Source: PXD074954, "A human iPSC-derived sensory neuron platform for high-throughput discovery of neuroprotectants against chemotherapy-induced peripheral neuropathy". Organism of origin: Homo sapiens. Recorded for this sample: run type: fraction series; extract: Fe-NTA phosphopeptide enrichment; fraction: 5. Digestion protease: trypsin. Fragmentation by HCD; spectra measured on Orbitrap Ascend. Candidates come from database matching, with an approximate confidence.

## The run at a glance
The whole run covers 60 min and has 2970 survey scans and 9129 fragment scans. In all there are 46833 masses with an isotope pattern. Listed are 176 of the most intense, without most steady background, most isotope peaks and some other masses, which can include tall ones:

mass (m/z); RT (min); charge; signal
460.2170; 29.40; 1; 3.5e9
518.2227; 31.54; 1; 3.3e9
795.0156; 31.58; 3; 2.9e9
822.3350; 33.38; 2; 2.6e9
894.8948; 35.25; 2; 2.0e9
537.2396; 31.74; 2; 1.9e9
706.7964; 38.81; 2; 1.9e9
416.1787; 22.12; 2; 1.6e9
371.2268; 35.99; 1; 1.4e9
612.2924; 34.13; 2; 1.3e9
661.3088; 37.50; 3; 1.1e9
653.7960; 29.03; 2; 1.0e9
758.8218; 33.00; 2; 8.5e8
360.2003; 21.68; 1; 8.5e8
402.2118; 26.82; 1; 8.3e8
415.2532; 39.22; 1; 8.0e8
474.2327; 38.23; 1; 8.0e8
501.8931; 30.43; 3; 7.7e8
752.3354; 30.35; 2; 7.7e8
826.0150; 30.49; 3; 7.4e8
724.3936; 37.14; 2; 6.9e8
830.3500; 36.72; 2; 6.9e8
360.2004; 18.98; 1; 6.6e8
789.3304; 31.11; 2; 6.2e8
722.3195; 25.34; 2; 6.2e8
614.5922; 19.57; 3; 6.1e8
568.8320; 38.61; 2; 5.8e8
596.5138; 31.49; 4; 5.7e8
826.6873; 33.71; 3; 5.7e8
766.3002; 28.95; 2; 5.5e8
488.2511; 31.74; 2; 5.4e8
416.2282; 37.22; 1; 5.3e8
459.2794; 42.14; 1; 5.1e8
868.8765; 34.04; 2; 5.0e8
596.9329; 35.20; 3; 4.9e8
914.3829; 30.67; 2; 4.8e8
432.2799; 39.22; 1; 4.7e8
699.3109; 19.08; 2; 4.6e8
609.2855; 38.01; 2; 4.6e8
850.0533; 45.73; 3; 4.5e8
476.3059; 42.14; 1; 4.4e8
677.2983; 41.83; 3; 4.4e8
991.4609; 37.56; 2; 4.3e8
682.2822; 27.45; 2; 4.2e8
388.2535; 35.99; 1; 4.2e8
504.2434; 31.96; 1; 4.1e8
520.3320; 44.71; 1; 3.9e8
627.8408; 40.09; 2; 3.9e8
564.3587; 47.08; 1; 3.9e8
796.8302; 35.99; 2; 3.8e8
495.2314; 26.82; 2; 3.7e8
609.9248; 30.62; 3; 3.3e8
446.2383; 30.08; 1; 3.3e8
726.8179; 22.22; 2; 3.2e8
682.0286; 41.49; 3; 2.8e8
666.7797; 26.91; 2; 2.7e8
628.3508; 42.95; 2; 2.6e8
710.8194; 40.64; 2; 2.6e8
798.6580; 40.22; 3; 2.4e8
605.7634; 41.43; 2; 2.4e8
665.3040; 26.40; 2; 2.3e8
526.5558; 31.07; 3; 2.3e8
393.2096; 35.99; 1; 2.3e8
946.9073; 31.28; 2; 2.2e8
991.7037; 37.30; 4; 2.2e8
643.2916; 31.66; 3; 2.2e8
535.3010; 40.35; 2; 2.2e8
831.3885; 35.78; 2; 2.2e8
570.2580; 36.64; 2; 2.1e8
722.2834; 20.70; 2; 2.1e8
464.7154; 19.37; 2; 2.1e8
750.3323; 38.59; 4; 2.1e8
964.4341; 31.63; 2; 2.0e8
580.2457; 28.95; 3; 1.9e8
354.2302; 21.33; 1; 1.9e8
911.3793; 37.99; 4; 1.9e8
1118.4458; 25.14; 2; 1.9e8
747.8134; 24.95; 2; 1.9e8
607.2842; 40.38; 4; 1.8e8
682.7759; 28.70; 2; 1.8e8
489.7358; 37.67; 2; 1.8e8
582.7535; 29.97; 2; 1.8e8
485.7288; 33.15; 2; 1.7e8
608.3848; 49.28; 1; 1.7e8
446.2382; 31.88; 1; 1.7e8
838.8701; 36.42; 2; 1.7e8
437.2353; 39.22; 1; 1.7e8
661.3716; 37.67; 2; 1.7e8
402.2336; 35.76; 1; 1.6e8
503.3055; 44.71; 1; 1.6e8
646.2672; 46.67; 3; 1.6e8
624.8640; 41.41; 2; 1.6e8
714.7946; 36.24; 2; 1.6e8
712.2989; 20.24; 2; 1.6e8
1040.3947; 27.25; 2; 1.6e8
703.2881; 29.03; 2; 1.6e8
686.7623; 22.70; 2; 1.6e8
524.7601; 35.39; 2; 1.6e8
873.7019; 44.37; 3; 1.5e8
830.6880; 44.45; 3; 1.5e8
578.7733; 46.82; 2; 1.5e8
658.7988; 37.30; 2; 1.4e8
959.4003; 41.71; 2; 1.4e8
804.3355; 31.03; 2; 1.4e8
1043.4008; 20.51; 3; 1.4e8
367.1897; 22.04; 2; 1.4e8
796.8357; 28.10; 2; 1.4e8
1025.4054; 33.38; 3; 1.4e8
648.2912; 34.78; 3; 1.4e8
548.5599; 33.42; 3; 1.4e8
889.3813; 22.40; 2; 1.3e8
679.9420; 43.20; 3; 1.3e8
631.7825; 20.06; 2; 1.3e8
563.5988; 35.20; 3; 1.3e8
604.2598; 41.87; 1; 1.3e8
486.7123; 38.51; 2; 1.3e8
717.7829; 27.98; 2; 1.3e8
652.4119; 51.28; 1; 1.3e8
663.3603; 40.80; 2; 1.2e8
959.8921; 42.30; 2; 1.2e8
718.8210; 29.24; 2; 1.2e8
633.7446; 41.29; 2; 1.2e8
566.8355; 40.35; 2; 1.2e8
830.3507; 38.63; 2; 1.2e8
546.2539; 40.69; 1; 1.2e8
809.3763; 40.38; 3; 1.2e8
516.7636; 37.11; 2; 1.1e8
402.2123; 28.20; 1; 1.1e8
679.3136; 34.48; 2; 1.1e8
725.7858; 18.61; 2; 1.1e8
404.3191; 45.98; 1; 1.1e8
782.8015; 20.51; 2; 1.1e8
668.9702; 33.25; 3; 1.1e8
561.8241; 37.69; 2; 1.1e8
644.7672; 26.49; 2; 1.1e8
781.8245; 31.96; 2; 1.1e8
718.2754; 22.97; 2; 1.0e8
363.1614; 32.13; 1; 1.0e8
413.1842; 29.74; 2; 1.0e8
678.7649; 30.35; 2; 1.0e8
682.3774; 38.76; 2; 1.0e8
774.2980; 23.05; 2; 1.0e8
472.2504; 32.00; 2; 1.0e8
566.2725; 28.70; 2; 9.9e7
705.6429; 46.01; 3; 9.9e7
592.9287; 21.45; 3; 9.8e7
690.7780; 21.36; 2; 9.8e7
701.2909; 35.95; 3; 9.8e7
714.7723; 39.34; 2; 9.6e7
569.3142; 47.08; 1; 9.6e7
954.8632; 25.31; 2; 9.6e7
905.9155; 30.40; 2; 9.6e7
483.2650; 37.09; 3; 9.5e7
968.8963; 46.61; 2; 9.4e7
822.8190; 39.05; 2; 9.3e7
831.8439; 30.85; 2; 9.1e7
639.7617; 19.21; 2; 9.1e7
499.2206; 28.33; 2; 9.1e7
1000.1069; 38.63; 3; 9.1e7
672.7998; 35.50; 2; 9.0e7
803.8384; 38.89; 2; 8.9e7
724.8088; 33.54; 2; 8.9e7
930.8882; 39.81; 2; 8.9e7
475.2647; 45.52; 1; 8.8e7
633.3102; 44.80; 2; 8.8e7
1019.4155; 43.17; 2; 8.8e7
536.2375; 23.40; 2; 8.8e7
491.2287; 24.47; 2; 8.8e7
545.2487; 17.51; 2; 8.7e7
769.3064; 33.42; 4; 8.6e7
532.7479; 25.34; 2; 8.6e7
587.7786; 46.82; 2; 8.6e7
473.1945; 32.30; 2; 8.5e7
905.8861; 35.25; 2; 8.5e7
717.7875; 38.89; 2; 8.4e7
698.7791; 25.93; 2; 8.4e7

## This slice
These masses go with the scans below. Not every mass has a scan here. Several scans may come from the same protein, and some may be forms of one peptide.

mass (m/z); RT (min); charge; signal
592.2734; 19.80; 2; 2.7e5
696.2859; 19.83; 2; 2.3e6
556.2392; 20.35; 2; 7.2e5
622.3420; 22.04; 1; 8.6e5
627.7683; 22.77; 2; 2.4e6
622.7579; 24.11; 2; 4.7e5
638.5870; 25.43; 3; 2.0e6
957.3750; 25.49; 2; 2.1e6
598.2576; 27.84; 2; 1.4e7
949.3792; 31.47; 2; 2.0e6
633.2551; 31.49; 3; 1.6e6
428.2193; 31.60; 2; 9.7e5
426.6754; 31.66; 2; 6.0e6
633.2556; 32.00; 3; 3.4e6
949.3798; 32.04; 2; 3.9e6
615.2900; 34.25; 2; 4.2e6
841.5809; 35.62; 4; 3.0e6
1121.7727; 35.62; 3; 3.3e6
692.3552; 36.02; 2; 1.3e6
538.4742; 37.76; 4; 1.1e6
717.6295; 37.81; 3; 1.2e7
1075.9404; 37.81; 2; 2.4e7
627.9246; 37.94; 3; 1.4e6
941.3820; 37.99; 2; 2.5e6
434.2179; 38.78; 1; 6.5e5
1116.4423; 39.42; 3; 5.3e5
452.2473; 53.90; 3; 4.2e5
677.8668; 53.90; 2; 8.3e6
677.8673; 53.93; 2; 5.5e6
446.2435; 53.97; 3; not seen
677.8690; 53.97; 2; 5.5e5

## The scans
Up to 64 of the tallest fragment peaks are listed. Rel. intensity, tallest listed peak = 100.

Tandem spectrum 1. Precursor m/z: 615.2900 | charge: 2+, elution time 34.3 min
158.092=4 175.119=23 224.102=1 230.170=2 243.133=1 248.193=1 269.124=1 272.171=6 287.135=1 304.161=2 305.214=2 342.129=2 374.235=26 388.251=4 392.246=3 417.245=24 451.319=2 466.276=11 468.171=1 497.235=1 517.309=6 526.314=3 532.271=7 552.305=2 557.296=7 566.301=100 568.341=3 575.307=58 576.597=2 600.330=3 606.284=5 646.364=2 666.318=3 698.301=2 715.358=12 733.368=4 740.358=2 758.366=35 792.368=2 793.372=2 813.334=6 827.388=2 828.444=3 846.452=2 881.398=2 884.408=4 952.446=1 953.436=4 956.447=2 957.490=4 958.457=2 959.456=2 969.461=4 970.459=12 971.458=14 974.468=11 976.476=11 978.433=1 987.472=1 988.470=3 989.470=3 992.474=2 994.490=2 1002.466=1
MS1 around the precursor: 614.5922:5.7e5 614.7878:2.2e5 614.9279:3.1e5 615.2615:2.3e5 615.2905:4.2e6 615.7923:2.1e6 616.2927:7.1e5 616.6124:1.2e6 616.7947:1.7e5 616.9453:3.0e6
Ion assignments:
158.092	y1-NH3
175.119	y1
243.133	int(LE)
287.135	y2-NH3
304.161	y2
305.214	whole tag
342.129	int(PED)
417.245	y3
532.271	y4
566.301	precursor-H3PO4++
600.330	b3-H3PO4
606.284	precursor-H2O++
698.301	b3
715.358	b4-H3PO4
740.358	y6-H2O
758.366	y6
813.334	b4
828.444	b5-H3PO4
957.490	b6-H3PO4
Suggested sequence: (tmtpro)-S(ph)PEDLER
Match confidence: 99%
Competing matches: none in contention

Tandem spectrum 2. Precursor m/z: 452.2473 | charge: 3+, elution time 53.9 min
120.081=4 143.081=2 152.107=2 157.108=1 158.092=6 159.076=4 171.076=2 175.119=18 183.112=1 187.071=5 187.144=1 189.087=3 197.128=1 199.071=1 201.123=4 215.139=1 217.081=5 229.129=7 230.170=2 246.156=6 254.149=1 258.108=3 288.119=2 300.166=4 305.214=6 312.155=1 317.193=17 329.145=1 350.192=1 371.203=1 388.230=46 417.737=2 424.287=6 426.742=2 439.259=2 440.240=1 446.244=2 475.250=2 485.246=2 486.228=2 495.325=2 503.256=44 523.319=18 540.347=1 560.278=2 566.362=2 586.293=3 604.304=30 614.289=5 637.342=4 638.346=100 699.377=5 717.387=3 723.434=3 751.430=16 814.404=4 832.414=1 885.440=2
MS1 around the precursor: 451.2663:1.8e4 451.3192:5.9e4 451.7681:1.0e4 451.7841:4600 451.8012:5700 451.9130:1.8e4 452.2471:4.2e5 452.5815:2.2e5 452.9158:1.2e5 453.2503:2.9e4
Ion assignments:
120.081	imm(F)
143.081	int(AA)
157.108	y1-H2O
158.092	y1-NH3
159.076	int(AD-CO)
175.119	y1
187.071	int(AD)
187.144	int(LT-CO)
189.087	int(TD-CO)
197.128	int(LT-H2O)
199.071	int(TD-H2O)
215.139	int(LT)
217.081	int(TD)
229.129	y2-NH3
246.156	y2
258.108	int(DAA)
288.119	int(TDA)
300.166	y3-NH3
305.214	whole tag
317.193	y3
329.145	int(DAAA)
350.192	y7-H2O++
371.203	y4-NH3
388.230	y4
424.287	a1
446.244	precursor-H2O+++
485.246	y5-H2O
486.228	y5-NH3
495.325	a2
503.256	y5
523.319	b2
586.293	y6-H2O
604.304	y6
638.346	b3
699.377	y7-H2O
717.387	y7
723.434	a4
751.430	b4
814.404	y8-H2O
832.414	y8
885.440	y9-H2O
Suggested sequence: (tmtpro)-FADLTDAAAR
Match confidence: 99%
Competing matches: none in contention

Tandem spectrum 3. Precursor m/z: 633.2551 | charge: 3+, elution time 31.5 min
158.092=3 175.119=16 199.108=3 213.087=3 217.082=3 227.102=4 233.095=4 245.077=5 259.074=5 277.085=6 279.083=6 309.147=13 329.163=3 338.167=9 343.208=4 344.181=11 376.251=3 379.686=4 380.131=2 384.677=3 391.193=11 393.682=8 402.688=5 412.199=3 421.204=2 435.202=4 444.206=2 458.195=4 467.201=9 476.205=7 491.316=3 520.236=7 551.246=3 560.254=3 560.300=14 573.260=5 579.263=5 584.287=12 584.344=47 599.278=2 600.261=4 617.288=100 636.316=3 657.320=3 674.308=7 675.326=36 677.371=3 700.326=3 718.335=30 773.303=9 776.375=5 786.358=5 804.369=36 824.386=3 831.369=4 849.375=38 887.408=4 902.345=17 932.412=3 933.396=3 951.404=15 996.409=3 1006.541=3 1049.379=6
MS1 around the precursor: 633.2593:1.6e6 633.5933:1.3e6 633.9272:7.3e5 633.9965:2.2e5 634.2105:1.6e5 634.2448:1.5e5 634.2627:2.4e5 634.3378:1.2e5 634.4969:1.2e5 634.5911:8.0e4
Ion assignments:
158.092	y1-NH3
175.119	y1
199.108	int(TP)
217.082	int(ES)
227.102	int(PE)
233.095	int(MT)
245.077	int(DE)
259.074	int(EM(ox)-H2O)
277.085	int(EM(ox))
279.083	int(M(ox)M)
309.147	y5++
376.251	b1
380.131	int(M(ox)MT)
391.193	y3
520.236	y4
560.300	b3-H3PO4
599.278	y5-H2O
600.261	y5-NH3
617.288	y5
675.326	b4-H3PO4
700.326	y6-H2O
718.335	y6
773.303	b4
804.369	b5-H3PO4
831.369	y7-H2O
849.375	y7
902.345	b5
932.412	y8-CH4SO
951.404	b6-H3PO4
996.409	y8
1049.379	b6
Suggested sequence: (tmtpro)-AS(ph)DDEM(ox)MTPESER
Match confidence: 99%
Competing matches: none in contention

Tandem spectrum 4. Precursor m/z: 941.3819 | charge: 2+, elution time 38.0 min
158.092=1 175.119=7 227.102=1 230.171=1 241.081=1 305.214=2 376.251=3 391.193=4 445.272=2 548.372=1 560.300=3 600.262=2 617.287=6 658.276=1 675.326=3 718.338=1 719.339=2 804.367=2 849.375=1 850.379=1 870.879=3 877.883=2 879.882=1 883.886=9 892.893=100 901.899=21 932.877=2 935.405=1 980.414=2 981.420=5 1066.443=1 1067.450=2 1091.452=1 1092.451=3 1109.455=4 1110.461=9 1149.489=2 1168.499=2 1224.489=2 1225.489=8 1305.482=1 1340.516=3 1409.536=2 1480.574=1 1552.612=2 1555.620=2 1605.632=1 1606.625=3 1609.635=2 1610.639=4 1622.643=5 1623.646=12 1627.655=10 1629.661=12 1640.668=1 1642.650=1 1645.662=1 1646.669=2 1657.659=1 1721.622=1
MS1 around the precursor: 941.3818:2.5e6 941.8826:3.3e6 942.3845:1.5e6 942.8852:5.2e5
Relative to scan 3, this peptide measures about 15.99 Da lighter. Recurring here: that scan's b1, y1, y3, y5, y6 and y7. Moved by the same mass: scan 3's y8 to 980.414.
Ion assignments:
158.092	y1-NH3
175.119	y1
305.214	whole tag
376.251	b1
391.193	y3
445.272	b2-H3PO4
560.300	b3-H3PO4
600.262	y5-NH3
617.287	y5
658.276	b3
675.326	b4-H3PO4
718.338	y6
804.367	b5-H3PO4
849.375	y7
932.877	precursor-NH3++
935.405	b6-H3PO4
980.414	y8
1066.443	b7-H3PO4
1091.452	y9-H2O
1109.455	y9
1224.489	y10
Suggested sequence: (tmtpro)-AS(ph)DDEMMTPESER
Match confidence: 99%
Competing matches: none in contention

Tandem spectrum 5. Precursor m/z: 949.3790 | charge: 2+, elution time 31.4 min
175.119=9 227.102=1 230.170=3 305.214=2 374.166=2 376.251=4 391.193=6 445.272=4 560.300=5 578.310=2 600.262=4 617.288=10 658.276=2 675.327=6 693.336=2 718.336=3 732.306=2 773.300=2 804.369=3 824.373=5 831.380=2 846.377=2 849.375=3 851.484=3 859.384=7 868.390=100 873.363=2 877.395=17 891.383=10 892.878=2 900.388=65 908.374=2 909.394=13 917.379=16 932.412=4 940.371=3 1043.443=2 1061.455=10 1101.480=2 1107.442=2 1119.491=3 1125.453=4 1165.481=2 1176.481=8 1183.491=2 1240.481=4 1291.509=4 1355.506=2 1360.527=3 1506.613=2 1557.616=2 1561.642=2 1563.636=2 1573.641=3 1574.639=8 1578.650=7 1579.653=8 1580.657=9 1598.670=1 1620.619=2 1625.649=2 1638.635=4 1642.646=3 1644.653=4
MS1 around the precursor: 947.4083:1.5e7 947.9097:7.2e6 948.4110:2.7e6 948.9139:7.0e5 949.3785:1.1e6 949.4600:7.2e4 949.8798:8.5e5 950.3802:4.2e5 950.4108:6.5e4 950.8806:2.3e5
Same neutral mass as scan 3, in a different charge state and at about the same time. The peaks in common include scan 3's b1, b4, y1, y3, y5, y6 and y7.
Ion assignments:
175.119	y1
305.214	whole tag
374.166	y3-NH3
376.251	b1
391.193	y3
445.272	b2-H3PO4
560.300	b3-H3PO4
600.262	y5-NH3
617.288	y5
658.276	b3
675.327	b4-H3PO4
718.336	y6
773.300	b4
804.369	b5-H3PO4
849.375	y7
900.388	precursor-H3PO4++
917.379	precursor-CH4SO++
932.412	y8-CH4SO
940.371	precursor-H2O++
1061.455	y9-CH4SO
1107.442	y9-H2O
1125.453	y9
1176.481	y10-CH4SO
1183.491	b8-H3PO4
1240.481	y10
1291.509	y11-CH4SO
1355.506	y11
1625.649	b12-H3PO4
Suggested sequence: (tmtpro)-AS(ph)DDEM(ox)MTPESER
Match confidence: 95%
Competing matches: none in contention

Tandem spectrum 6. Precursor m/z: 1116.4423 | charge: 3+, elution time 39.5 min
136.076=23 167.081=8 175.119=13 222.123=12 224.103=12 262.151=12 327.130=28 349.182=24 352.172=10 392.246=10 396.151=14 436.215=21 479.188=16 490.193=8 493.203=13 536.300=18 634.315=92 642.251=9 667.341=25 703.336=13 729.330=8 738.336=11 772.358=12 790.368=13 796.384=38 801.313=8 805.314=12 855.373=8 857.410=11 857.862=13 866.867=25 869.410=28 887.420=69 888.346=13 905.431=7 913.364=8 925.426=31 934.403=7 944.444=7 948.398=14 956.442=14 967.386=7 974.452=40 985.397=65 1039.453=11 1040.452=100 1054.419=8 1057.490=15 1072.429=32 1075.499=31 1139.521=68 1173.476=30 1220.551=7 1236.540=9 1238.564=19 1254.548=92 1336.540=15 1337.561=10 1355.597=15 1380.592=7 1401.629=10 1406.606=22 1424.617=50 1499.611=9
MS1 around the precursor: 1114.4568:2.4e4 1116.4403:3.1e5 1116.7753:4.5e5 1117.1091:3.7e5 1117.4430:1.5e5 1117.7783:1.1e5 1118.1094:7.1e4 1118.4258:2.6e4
Ion assignments:
136.076	imm(Y)
175.119	y1
262.151	y2
327.130	int(PGGD)
349.182	y3
352.172	y7-H3PO4++
392.246	b1
436.215	y4
490.193	int(PGGDY)
493.203	y9++
536.300	b3
634.315	y6
667.341	b4
703.336	y7-H3PO4
790.368	y8-H3PO4
796.384	b5
801.313	y7
887.420	y9-H3PO4
888.346	y8
913.364	y17++
925.426	b6
967.386	y9-H2O
974.452	y10-H3PO4
985.397	y9
1040.452	b7
1054.419	y10-H2O
1072.429	y10
1075.499	y11-H3PO4
1139.521	b8
1173.476	y11
1236.540	b9-H2O
1238.564	y12-H3PO4
1254.548	b9
1336.540	y12
1355.597	b10
1401.629	y13-H3PO4
1424.617	b11-H3PO4
1499.611	y13
Suggested sequence: (tmtpro)-SGSMEEDVDTS(ph)PGGDYYTSPSS(ph)PTSSSR
Match confidence: 98%
Competing matches: none in contention

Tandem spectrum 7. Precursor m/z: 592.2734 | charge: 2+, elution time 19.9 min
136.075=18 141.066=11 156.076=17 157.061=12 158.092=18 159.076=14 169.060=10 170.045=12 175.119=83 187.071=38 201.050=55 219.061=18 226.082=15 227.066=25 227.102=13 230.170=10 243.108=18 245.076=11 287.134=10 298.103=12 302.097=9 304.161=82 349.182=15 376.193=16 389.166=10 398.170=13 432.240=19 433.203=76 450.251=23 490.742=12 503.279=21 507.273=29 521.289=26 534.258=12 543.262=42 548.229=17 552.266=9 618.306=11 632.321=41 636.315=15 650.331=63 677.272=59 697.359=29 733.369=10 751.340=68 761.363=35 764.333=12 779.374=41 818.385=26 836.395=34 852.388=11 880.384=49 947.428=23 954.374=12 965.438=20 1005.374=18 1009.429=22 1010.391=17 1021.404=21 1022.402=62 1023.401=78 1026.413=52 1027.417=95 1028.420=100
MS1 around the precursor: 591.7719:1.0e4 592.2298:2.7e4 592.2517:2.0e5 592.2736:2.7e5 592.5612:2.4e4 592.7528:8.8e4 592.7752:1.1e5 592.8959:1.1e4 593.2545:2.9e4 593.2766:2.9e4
Ion assignments:
158.092	y1-NH3
175.119	y1
287.134	y2-NH3
304.161	y2
433.203	y3
507.273	b2
548.229	y4
618.306	b3-H2O
636.315	b3
677.272	y5
751.340	b4
852.388	a5
880.384	b5
1009.429	b6
Suggested sequence: (tmtpro)-SDEDEER
Match confidence: 98%
Competing matches: none in contention

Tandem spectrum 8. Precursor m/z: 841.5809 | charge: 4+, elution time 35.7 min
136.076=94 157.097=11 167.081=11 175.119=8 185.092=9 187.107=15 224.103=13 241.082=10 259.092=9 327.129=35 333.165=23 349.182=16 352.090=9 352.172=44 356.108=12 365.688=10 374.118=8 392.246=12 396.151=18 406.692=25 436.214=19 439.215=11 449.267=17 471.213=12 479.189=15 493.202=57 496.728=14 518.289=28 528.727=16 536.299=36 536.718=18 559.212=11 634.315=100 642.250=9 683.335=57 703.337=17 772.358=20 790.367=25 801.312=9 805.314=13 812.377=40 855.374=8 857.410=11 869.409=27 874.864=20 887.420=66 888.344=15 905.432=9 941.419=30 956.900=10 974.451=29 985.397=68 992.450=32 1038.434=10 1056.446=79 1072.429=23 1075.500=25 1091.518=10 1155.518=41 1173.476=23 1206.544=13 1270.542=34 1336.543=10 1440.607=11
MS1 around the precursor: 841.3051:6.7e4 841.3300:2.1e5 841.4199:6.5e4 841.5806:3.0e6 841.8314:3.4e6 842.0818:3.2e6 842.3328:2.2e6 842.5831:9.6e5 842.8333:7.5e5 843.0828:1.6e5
Relative to scan 6, this peptide measures about 15.99 Da heavier. Shared peaks include scan 6's y6, y7, y8, y9, y9++, y10, y11 and y12. Moved by the same mass: that scan's b4 to 683.335, b5 to 812.377, b6 to 941.419, b7 to 1056.446, b8 to 1155.518.
Ion assignments:
136.076	imm(Y)
157.097	int(SP-CO)
167.081	int(SP-H2O)
175.119	y1
185.092	int(SP)
241.082	int(EE-H2O)
259.092	int(EE)
327.129	int(PGGD)
349.182	y3
352.090	int(PSS(ph))
352.172	y7-H3PO4++
356.108	int(EED-H2O)
374.118	int(EED)
392.246	b1
436.214	y4
449.267	b2
493.202	y9++
518.289	b3-H2O
536.299	b3
536.718	y10++
634.315	y6
683.335	b4
703.337	y7-H3PO4
790.367	y8-H3PO4
801.312	y7
812.377	b5
887.420	y9-H3PO4
888.344	y8
941.419	b6
974.451	y10-H3PO4
985.397	y9
992.450	b7-CH4SO
1038.434	b7-H2O
1056.446	b7
1072.429	y10
1075.500	y11-H3PO4
1091.518	b8-CH4SO
1155.518	b8
1173.476	y11
1206.544	b9-CH4SO
1270.542	b9
1336.543	y12
1440.607	b11-H3PO4
Suggested sequence: (tmtpro)-SGSM(ox)EEDVDTS(ph)PGGDYYTSPSS(ph)PTSSSR
Match confidence: 85%
Competing matches: (tmtpro)-SGSM(ox)EEDVDT(ph)SPGGDYYTSPSS(ph)PTSSSR (10%)
The fragments leave the site open.

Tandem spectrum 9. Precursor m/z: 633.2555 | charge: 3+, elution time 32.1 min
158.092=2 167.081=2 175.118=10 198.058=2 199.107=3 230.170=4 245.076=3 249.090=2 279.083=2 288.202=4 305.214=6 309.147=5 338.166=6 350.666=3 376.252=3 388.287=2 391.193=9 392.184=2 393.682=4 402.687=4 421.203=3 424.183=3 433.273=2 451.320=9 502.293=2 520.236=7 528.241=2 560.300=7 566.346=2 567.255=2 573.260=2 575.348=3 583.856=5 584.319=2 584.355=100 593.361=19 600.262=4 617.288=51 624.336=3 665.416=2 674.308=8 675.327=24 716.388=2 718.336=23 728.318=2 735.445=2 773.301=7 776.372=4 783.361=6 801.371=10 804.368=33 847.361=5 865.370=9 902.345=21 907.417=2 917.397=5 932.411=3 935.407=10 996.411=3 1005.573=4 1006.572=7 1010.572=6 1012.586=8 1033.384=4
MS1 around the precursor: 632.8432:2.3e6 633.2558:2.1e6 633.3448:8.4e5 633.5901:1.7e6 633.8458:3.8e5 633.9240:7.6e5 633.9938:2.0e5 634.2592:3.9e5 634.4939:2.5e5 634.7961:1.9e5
The same precursor as scan 3. A modification may sit on another residue here, which would move the fragments between the two sites. The peaks in common include scan 3's b5, y1, y3, y4, y5, y5++, y6 and y8.
Ion assignments:
158.092	y1-NH3
175.118	y1
199.107	int(TP)
245.076	int(DE)
249.090	int(M(ox)T)
279.083	int(MM(ox))
305.214	whole tag
309.147	y5++
350.666	y6-H2O++
376.252	b1
391.193	y3
424.183	y7-H2O++
520.236	y4
560.300	b3-H3PO4
600.262	y5-NH3
617.288	y5
675.327	b4-H3PO4
718.336	y6
773.301	b4
801.371	y7-CH4SO
804.368	b5-H3PO4
847.361	y7-H2O
865.370	y7
902.345	b5
932.411	y8-CH4SO
935.407	b6-H3PO4
996.411	y8
1033.384	b6
Suggested sequence: (tmtpro)-AS(ph)DDEMM(ox)TPESER
Match confidence: 99%
Competing matches: none in contention

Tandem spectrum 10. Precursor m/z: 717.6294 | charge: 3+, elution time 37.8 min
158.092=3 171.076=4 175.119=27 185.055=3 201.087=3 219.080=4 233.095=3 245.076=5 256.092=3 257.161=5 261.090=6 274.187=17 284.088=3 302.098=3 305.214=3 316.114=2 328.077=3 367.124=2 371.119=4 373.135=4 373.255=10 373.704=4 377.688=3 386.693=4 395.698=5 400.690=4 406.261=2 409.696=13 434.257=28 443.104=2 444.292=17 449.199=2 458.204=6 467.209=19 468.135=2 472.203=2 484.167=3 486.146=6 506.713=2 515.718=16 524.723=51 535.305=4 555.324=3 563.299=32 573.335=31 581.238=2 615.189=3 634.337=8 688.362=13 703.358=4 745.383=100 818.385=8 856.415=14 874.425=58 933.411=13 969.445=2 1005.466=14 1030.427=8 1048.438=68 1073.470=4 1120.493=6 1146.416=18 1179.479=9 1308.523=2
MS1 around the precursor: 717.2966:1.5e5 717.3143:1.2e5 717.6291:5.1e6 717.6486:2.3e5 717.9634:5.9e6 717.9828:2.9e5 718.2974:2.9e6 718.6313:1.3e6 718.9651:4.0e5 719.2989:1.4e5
Ion assignments:
158.092	y1-NH3
175.119	y1
201.087	int(EA)
233.095	int(ME-CO)
245.076	int(DE)
257.161	y2-NH3
261.090	int(ME)
274.187	y2
284.088	int(EGD-H2O)
302.098	int(EGD)
305.214	whole tag
316.114	int(DEA)
373.135	int(GDEA)
373.255	y3
406.261	a1
434.257	b1
444.292	y4
535.305	a2
555.324	y5-H2O
563.299	b2
573.335	y5
634.337	b3
688.362	y6
703.358	b4-H3PO4
745.383	y7
818.385	b5-H3PO4
856.415	y8-H2O
874.425	y8
933.411	b6-H3PO4
1005.466	y9
1048.438	b7-H3PO4
1120.493	y10
1146.416	b7
1179.479	b8-H3PO4
1308.523	b9-H3PO4
Suggested sequence: (tmtpro)-EEAS(ph)DDDMEGDEAVVR
Match confidence: 99%
Competing matches: none in contention

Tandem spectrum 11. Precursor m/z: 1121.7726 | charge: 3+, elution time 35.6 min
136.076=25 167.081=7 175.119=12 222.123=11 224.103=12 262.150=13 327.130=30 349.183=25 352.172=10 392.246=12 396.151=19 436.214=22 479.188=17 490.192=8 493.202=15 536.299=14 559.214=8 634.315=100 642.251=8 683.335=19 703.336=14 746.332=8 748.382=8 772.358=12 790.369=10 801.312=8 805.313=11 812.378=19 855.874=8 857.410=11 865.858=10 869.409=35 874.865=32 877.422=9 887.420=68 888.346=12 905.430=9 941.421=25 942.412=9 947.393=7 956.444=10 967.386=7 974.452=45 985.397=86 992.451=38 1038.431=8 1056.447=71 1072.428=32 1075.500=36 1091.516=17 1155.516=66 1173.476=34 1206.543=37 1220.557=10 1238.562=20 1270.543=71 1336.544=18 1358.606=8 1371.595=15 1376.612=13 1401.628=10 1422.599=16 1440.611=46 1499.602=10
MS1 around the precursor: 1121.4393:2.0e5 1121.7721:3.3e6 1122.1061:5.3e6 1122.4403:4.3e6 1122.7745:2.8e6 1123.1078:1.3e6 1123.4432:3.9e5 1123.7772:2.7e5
Same neutral mass as scan 8, in a different charge state and at about the same time. Shared peaks include that scan's y6, y7, y8, y9, y9++, y10, y11 and y12.
Ion assignments:
136.076	imm(Y)
175.119	y1
262.150	y2
327.130	int(PGGD)
349.183	y3
352.172	y7-H3PO4++
392.246	b1
436.214	y4
490.192	int(PGGDY)
493.202	y9++
536.299	b3
634.315	y6
683.335	b4
703.336	y7-H3PO4
748.382	b5-CH4SO
790.369	y8-H3PO4
801.312	y7
812.378	b5
877.422	b6-CH4SO
887.420	y9-H3PO4
888.346	y8
941.421	b6
967.386	y9-H2O
974.452	y10-H3PO4
985.397	y9
992.451	b7-CH4SO
1038.431	b7-H2O
1056.447	b7
1072.428	y10
1075.500	y11-H3PO4
1091.516	b8-CH4SO
1155.516	b8
1173.476	y11
1206.543	b9-CH4SO
1238.562	y12-H3PO4
1270.543	b9
1336.544	y12
1371.595	b10
1401.628	y13-H3PO4
1440.611	b11-H3PO4
1499.602	y13
Suggested sequence: (tmtpro)-SGSM(ox)EEDVDTS(ph)PGGDYYTSPSS(ph)PTSSSR
Match confidence: 98%
Competing matches: none in contention

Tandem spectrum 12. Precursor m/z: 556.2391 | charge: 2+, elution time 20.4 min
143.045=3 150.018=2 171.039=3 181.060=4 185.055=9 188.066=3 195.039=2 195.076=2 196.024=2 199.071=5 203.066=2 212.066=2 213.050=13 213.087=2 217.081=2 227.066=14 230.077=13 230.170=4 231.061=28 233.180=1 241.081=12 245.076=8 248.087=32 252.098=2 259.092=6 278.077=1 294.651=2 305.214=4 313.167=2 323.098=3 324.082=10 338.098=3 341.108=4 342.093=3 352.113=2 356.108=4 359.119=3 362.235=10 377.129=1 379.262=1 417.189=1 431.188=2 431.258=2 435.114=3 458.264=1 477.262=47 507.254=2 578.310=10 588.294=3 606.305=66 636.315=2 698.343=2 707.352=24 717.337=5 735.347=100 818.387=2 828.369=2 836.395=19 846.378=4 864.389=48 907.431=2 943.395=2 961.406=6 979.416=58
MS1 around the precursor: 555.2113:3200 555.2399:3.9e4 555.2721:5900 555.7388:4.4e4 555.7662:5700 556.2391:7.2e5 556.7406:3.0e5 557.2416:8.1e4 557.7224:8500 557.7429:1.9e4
Ion assignments:
217.081	int(DE-CO)
227.066	int(DE-H2O)
230.077	y2-H2O
231.061	y2-NH3
241.081	int(EE-H2O)
245.076	int(DE)
248.087	y2
259.092	int(EE)
305.214	whole tag
359.119	y3-H2O
362.235	b1
377.129	y3
477.262	b2
578.310	a3
588.294	b3-H2O
606.305	b3
707.352	a4
717.337	b4-H2O
735.347	b4
836.395	a5
846.378	b5-H2O
864.389	b5
961.406	b6-H2O
979.416	b6
Suggested sequence: (tmtpro)-GDEEEDN
Match confidence: 99%
Competing matches: none in contention

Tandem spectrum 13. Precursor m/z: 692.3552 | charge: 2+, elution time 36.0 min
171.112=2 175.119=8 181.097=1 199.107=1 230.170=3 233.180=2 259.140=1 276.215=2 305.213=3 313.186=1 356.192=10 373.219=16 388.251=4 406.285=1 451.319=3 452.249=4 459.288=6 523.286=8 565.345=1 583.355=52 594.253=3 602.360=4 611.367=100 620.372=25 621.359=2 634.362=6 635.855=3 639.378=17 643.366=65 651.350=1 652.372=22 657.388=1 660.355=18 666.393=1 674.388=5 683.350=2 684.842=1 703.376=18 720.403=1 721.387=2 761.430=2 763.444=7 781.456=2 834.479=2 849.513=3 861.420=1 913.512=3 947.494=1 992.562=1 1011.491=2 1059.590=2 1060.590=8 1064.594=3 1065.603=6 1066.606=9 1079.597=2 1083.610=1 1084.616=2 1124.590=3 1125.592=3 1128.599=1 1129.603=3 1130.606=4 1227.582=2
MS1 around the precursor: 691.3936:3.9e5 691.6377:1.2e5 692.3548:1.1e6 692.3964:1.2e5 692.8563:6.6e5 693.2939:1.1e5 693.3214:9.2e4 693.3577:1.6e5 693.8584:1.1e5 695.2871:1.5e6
Ion assignments:
171.112	int(PT-CO)
175.119	y1
181.097	int(PT-H2O)
199.107	int(PT)
259.140	y2-NH3
305.213	whole tag
356.192	y3-NH3
373.219	y3
452.249	b1
459.288	b2-CH4SO
523.286	b2
565.345	y5-H2O
583.355	y5
643.366	precursor-H3PO4++
660.355	precursor-CH4SO++
666.393	y6-H3PO4
683.350	precursor-H2O++
703.376	b4-H3PO4
763.444	y7-H3PO4
834.479	y8-H3PO4
861.420	y7
913.512	b6-H3PO4
947.494	b6-CH4SO
1011.491	b6
Suggested sequence: (tmtpro)-M(ox)APT(ph)PIPTR
Match confidence: 99%
Competing matches: none in contention

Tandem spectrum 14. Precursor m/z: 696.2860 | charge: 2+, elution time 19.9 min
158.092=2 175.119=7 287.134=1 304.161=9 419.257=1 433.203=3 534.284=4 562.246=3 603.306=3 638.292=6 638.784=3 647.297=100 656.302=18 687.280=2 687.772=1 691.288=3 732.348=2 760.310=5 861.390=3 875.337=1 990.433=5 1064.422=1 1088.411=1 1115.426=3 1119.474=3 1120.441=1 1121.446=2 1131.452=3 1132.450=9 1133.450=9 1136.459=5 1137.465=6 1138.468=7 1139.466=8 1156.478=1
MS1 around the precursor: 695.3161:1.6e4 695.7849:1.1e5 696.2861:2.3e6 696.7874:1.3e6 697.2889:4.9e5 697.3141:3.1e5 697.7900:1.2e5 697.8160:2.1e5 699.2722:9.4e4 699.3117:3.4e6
Ion assignments:
158.092	y1-NH3
175.119	y1
287.134	y2-NH3
304.161	y2
419.257	b1
433.203	y3
534.284	b2
562.246	y4
603.306	b3-H3PO4
647.297	precursor-H3PO4++
687.280	precursor-H2O++
687.772	precursor-NH3++
691.288	y5
732.348	b4-H3PO4
760.310	y6-H3PO4
861.390	b5-H3PO4
875.337	y7-H3PO4
990.433	b6-H3PO4
1088.411	b6
1119.474	b7-H3PO4
Suggested sequence: (tmtpro)-NDS(ph)EEEER
Match confidence: 99%
Competing matches: none in contention

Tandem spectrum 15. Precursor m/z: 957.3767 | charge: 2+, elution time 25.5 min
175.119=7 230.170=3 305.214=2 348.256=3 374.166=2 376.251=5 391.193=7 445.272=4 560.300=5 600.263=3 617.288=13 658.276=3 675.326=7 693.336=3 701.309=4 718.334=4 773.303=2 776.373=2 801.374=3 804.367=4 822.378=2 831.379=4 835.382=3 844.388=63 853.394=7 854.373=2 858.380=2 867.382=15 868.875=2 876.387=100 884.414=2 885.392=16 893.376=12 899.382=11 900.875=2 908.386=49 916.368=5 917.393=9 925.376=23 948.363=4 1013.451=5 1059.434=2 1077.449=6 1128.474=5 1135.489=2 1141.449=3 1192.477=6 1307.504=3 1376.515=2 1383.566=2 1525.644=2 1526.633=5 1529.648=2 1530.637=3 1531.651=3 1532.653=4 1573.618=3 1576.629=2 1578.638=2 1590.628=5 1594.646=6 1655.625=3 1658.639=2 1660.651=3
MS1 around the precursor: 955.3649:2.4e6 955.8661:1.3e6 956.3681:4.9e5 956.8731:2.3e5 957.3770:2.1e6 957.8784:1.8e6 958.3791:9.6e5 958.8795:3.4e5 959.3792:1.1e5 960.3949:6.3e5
Compared with scan 9, the neutral mass is about 15.99 Da heavier. The peaks in common include scan 9's b1, b4, y1, y3, y5 and y6.
Ion assignments:
175.119	y1
305.214	whole tag
348.256	a1
374.166	y3-NH3
376.251	b1
391.193	y3
445.272	b2-H3PO4
560.300	b3-H3PO4
600.263	y5-NH3
617.288	y5
658.276	b3
675.326	b4-H3PO4
701.309	y6-NH3
718.334	y6
773.303	b4
801.374	y7-CH4SO
804.367	b5-H3PO4
908.386	precursor-H3PO4++
925.376	precursor-CH4SO++
948.363	precursor-H2O++
1077.449	y9-CH4SO
1141.449	y9
1192.477	y10-CH4SO
1307.504	y11-CH4SO
1376.515	b9-H2O
Suggested sequence: (tmtpro)-AS(ph)DDEM(ox)M(ox)TPESER
Match confidence: 99%
Competing matches: none in contention

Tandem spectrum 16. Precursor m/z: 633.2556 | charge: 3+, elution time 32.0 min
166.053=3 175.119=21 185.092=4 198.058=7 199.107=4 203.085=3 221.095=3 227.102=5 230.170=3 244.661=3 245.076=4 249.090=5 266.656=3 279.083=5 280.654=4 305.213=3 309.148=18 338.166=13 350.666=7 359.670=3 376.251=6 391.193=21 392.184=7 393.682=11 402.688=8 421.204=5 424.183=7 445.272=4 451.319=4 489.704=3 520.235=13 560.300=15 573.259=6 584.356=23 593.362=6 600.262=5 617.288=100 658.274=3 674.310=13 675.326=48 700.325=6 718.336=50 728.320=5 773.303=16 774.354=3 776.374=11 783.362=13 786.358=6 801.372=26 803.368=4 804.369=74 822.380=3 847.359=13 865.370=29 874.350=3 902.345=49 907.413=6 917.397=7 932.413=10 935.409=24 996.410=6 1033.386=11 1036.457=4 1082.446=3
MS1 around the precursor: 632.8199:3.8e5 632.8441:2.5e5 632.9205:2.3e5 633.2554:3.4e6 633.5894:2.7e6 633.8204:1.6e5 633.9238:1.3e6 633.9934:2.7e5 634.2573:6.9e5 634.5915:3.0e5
The same precursor as scan 9 and at about the same time. The peaks in common include scan 9's y1, y3, y4, y5, y5++, y6, y7 and y8.
Ion assignments:
175.119	y1
199.107	int(TP)
221.095	int(M(ox)T-CO)
227.102	int(PE)
245.076	int(DE)
249.090	int(M(ox)T)
279.083	int(MM(ox))
305.213	whole tag
309.148	y5++
350.666	y6-H2O++
359.670	y6++
376.251	b1
391.193	y3
424.183	y7-H2O++
445.272	b2-H3PO4
489.704	y8-H2O++
520.235	y4
560.300	b3-H3PO4
600.262	y5-NH3
617.288	y5
658.274	b3
675.326	b4-H3PO4
700.325	y6-H2O
718.336	y6
773.303	b4
801.372	y7-CH4SO
804.369	b5-H3PO4
847.359	y7-H2O
865.370	y7
874.350	a5
902.345	b5
932.413	y8-CH4SO
935.409	b6-H3PO4
996.410	y8
1033.386	b6
1082.446	b7-H3PO4
Suggested sequence: (tmtpro)-AS(ph)DDEMM(ox)TPESER
Match confidence: 99%
Competing matches: none in contention

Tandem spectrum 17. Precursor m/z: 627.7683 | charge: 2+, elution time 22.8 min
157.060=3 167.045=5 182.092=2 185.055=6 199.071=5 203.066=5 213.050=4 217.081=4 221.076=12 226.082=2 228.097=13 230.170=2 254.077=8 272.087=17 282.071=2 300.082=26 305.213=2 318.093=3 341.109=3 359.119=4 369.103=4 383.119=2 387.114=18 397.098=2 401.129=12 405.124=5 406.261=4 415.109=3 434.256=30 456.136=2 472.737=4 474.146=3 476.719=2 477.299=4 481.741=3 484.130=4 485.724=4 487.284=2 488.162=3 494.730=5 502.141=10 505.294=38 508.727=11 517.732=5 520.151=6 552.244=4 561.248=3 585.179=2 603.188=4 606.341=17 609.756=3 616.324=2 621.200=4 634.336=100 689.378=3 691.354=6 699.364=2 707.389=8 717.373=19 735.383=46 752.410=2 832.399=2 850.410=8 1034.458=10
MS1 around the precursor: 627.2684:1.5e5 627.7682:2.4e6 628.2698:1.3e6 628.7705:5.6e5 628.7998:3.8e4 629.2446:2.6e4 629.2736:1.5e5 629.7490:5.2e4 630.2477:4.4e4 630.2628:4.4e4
Ion assignments:
185.055	y2-H2O
199.071	int(TD-H2O)
203.066	y2
217.081	int(TD)
254.077	int(SDS(-h2o)-H2O)
272.087	int(SDS(-h2o))
300.082	y3-H2O
305.213	whole tag
318.093	y3
387.114	y4-H2O
405.124	y4
406.261	a1
434.256	b1
477.299	a2
487.284	b2-H2O
502.141	y5-H2O
505.294	b2
520.151	y5
603.188	y6-H2O
606.341	a3
616.324	b3-H2O
621.200	y6
634.336	b3
707.389	a4
717.373	b4-H2O
735.383	b4
832.399	b5-H2O
850.410	b5
1034.458	b7-H2O
Suggested sequence: (tmtpro)-EAETDSDS(-h2o)D
Match confidence: 65%
Competing matches: (tmtpro)-EAETDS(-h2o)DSD (20%); (tmtpro)-EAETDSD(-h2o)SD (5%)
The fragments leave the site open.

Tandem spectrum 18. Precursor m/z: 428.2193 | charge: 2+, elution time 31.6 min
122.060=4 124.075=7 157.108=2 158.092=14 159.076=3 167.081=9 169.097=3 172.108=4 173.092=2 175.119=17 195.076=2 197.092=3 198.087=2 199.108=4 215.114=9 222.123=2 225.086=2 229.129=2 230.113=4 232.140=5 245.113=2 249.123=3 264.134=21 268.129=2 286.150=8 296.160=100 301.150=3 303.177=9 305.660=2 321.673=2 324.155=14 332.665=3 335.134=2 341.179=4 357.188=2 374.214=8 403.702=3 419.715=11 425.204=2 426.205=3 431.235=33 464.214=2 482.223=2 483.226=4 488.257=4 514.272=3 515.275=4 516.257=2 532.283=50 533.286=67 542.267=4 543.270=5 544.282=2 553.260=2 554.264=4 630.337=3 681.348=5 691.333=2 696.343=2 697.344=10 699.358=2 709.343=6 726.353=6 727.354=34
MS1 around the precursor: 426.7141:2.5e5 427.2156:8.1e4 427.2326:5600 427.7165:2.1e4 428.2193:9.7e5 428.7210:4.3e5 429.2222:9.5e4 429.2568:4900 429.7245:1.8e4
Ion assignments:
157.108	y1-H2O
158.092	y1-NH3
175.119	y1
286.150	y2-NH3
303.177	y2
357.188	y3-NH3
374.214	y3
425.204	b4
431.235	y4
464.214	b5-H2O
482.223	b5
553.260	b6
Suggested sequence: (ac)-ADVPGAQR
Match confidence: 50%
Competing matches: none in contention

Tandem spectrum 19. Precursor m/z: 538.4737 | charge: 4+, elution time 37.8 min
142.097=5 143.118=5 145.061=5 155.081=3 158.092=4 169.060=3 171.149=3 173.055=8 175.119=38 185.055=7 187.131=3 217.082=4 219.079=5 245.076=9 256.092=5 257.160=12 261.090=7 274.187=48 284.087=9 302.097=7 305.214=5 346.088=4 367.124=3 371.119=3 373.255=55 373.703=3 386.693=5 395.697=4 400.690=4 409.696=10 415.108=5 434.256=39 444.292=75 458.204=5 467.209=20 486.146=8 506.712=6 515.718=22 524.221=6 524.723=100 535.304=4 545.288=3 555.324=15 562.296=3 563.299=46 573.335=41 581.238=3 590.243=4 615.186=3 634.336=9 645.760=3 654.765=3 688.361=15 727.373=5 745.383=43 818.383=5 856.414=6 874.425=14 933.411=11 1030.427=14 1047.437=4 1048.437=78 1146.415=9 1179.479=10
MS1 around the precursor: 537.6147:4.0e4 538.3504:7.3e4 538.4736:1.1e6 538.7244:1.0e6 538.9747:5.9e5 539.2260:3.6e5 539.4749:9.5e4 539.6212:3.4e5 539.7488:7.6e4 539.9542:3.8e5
Same neutral mass as scan 10, in a different charge state and at about the same time. Shared peaks include scan 10's y1, y2, y3, y4, y5, y6, y7 and y8.
Ion assignments:
145.061	int(GD-CO)
158.092	y1-NH3
173.055	int(GD)
175.119	y1
187.131	y3++
217.082	int(DE-CO)
245.076	int(DE)
257.160	y2-NH3
261.090	int(ME)
274.187	y2
284.087	int(EGD-H2O)
302.097	int(EGD)
305.214	whole tag
346.088	int(DDD)
373.255	y3
434.256	b1
444.292	y4
535.304	a2
545.288	b2-H2O
555.324	y5-H2O
563.299	b2
573.335	y5
634.336	b3
688.361	y6
727.373	y7-H2O
745.383	y7
818.383	b5-H3PO4
856.414	y8-H2O
874.425	y8
933.411	b6-H3PO4
1048.437	b7-H3PO4
1146.415	b7
1179.479	b8-H3PO4
Suggested sequence: (tmtpro)-EEAS(ph)DDDMEGDEAVVR
Match confidence: 99%
Competing matches: none in contention

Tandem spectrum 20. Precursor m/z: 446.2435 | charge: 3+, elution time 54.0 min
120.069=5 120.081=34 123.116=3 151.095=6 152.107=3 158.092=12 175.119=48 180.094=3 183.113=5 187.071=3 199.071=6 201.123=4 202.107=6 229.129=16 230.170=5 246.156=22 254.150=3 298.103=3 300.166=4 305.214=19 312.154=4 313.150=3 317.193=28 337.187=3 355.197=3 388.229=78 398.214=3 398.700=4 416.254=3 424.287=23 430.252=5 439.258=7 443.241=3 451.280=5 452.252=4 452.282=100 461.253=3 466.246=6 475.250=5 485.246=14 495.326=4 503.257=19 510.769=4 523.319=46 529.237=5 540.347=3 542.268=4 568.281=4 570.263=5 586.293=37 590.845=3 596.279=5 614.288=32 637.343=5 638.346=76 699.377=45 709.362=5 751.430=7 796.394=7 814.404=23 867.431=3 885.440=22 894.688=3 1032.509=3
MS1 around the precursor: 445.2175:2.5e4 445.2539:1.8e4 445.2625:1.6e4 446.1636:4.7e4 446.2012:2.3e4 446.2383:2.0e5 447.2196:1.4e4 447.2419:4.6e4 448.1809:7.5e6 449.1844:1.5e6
Compared with scan 2, this peptide measures about 18.01 Da lighter. Recurring here: scan 2's b2, b3, b4, y1, y2, y3, y4 and y5. Moved by the same mass: that scan's y6 to 586.293, y7 to 699.377, y8 to 814.404.
Ion assignments:
120.081	imm(F)
158.092	y1-NH3
175.119	y1
187.071	int(AD)
199.071	int(T(-h2o)D)
229.129	y2-NH3
246.156	y2
300.166	y3-NH3
305.214	whole tag
312.154	int(DLT(-h2o))
317.193	y3
388.229	y4
398.700	y8-H2O++
424.287	a1
452.282	b1
485.246	y5-H2O
495.326	a2
503.257	y5
523.319	b2
568.281	y6-H2O
586.293	y6
638.346	b3
699.377	y7
751.430	b4
796.394	y8-H2O
814.404	y8
867.431	y9-H2O
885.440	y9
Suggested sequence: (tmtpro)-FADLT(-h2o)DAAAR
Match confidence: 85%
Competing matches: none in contention

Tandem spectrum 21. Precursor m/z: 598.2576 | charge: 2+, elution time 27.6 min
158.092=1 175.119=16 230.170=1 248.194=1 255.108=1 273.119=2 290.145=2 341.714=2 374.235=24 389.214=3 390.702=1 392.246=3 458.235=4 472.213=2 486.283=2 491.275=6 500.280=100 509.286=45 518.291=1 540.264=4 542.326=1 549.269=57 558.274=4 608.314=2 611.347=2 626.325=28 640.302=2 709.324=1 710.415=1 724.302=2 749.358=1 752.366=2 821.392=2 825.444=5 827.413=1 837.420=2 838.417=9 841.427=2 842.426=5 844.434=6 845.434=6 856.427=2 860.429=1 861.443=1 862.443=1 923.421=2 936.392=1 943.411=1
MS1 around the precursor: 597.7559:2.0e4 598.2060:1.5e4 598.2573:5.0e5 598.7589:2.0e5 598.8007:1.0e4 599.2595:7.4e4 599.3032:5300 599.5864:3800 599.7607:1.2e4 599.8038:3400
Ion assignments:
158.092	y1-NH3
175.119	y1
273.119	y2-NH3
290.145	y2
389.214	y3
458.235	y4-H3PO4
472.213	b1
542.326	b3-H3PO4
549.269	precursor-H3PO4++
626.325	y6-H3PO4
640.302	b3
709.324	b4-H3PO4
724.302	y6
923.421	b6-H3PO4
Suggested sequence: (tmtpro)-S(ph)PAS(ph)VDR
Match confidence: 99%
Competing matches: none in contention

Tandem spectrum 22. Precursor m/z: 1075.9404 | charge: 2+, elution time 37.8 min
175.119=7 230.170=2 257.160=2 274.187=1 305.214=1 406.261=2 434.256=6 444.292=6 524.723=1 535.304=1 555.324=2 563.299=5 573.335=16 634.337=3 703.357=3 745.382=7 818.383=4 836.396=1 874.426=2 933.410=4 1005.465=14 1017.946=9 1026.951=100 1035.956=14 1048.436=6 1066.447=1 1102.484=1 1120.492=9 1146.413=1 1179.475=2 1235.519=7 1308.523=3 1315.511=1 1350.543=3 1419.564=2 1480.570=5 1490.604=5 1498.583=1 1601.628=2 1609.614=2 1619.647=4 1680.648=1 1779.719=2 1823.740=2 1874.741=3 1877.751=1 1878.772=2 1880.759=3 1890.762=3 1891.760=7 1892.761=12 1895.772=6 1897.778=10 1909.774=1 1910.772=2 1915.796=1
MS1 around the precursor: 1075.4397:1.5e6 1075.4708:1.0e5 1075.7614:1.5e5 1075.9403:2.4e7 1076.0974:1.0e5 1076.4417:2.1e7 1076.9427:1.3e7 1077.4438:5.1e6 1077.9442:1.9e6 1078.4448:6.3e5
The same neutral mass as scan 10, at another charge and at about the same time. Shared peaks include that scan's y1, y2, y4, y5, y7, y8, y9 and y10.
Ion assignments:
175.119	y1
257.160	y2-NH3
274.187	y2
305.214	whole tag
406.261	a1
434.256	b1
444.292	y4
535.304	a2
555.324	y5-H2O
563.299	b2
573.335	y5
634.337	b3
703.357	b4-H3PO4
745.382	y7
818.383	b5-H3PO4
874.426	y8
933.410	b6-H3PO4
1005.465	y9
1026.951	precursor-H3PO4++
1048.436	b7-H3PO4
1102.484	y10-H2O
1120.492	y10
1146.413	b7
1179.475	b8-H3PO4
1235.519	y11
1308.523	b9-H3PO4
1350.543	y12
1419.564	y13-H3PO4
1480.570	b11-H3PO4
1490.604	y14-H3PO4
1609.614	b12-H3PO4
1619.647	y15-H3PO4
1680.648	b13-H3PO4
1779.719	b14-H3PO4
1878.772	b15-H3PO4
Suggested sequence: (tmtpro)-EEAS(ph)DDDMEGDEAVVR
Match confidence: 99%
Competing matches: none in contention

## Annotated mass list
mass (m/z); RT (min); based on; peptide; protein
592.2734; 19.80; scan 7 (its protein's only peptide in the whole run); (tmtpro)-SDEDEER; FKBP10 (rests on one peptide)
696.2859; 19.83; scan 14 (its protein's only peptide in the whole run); (tmtpro)-NDS(ph)EEEER; PAXBP1 (rests on one peptide)
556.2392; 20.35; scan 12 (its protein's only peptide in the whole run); (tmtpro)-GDEEEDN; DNAL1 (rests on one peptide)
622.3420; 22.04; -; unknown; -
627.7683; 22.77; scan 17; (tmtpro)-EAETDSDS(-h2o)D (site uncertain); SNRNP200
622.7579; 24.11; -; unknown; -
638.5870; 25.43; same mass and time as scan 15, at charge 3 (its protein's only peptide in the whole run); (tmtpro)-AS(ph)DDEM(ox)M(ox)TPESER; ZBTB18 (rests on one peptide)
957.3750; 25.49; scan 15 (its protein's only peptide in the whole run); (tmtpro)-AS(ph)DDEM(ox)M(ox)TPESER; ZBTB18 (rests on one peptide)
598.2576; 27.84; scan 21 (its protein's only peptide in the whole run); (tmtpro)-S(ph)PAS(ph)VDR; SRSF5 (rests on one peptide)
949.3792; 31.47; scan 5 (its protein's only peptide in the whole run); (tmtpro)-AS(ph)DDEM(ox)MTPESER; ZBTB18 (rests on one peptide)
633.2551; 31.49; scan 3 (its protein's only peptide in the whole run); (tmtpro)-AS(ph)DDEM(ox)MTPESER; ZBTB18 (rests on one peptide)
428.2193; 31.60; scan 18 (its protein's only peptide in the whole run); (ac)-ADVPGAQR (uncertain); TMEM88, if the peptide is right (rests on one peptide)
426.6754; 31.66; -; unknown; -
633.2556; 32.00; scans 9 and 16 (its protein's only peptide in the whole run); (tmtpro)-AS(ph)DDEMM(ox)TPESER; ZBTB18 (rests on one peptide)
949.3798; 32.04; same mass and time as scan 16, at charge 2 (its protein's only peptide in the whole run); (tmtpro)-AS(ph)DDEMM(ox)TPESER; ZBTB18 (rests on one peptide)
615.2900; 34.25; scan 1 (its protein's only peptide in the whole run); (tmtpro)-S(ph)PEDLER; SIX5 (or a close relative) (rests on one peptide)
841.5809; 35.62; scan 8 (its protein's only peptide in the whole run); (tmtpro)-SGSM(ox)EEDVDTS(ph)PGGDYYTSPSS(ph)PTSSSR (site uncertain); NFIC (rests on one peptide)
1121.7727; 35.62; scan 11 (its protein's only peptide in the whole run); (tmtpro)-SGSM(ox)EEDVDTS(ph)PGGDYYTSPSS(ph)PTSSSR; NFIC (rests on one peptide)
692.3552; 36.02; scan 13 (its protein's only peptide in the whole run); (tmtpro)-M(ox)APT(ph)PIPTR; DBN1 (rests on one peptide)
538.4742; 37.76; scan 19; (tmtpro)-EEAS(ph)DDDMEGDEAVVR; SNRNP200
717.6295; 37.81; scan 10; (tmtpro)-EEAS(ph)DDDMEGDEAVVR; SNRNP200
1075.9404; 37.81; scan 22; (tmtpro)-EEAS(ph)DDDMEGDEAVVR; SNRNP200
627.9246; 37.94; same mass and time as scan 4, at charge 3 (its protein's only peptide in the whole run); (tmtpro)-AS(ph)DDEMMTPESER; ZBTB18 (rests on one peptide)
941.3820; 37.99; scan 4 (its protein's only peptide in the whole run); (tmtpro)-AS(ph)DDEMMTPESER; ZBTB18 (rests on one peptide)
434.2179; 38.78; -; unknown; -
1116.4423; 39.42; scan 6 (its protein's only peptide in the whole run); (tmtpro)-SGSMEEDVDTS(ph)PGGDYYTSPSS(ph)PTSSSR; NFIC (rests on one peptide)
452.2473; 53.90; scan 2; (tmtpro)-FADLTDAAAR; GFAP
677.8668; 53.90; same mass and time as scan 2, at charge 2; (tmtpro)-FADLTDAAAR; GFAP
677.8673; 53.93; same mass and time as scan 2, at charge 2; (tmtpro)-FADLTDAAAR; GFAP
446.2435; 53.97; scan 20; (tmtpro)-FADLT(-h2o)DAAAR; GFAP
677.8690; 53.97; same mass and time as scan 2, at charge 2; (tmtpro)-FADLTDAAAR; GFAP

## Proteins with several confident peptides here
- Scans 10, 17, 19 and 22: 2 peptides of U5 small nuclear ribonucleoprotein 200 kDa helicase (SNRNP200, O75643). These scans cover residues 222-237 and 2128-2136 of its 2136 residues.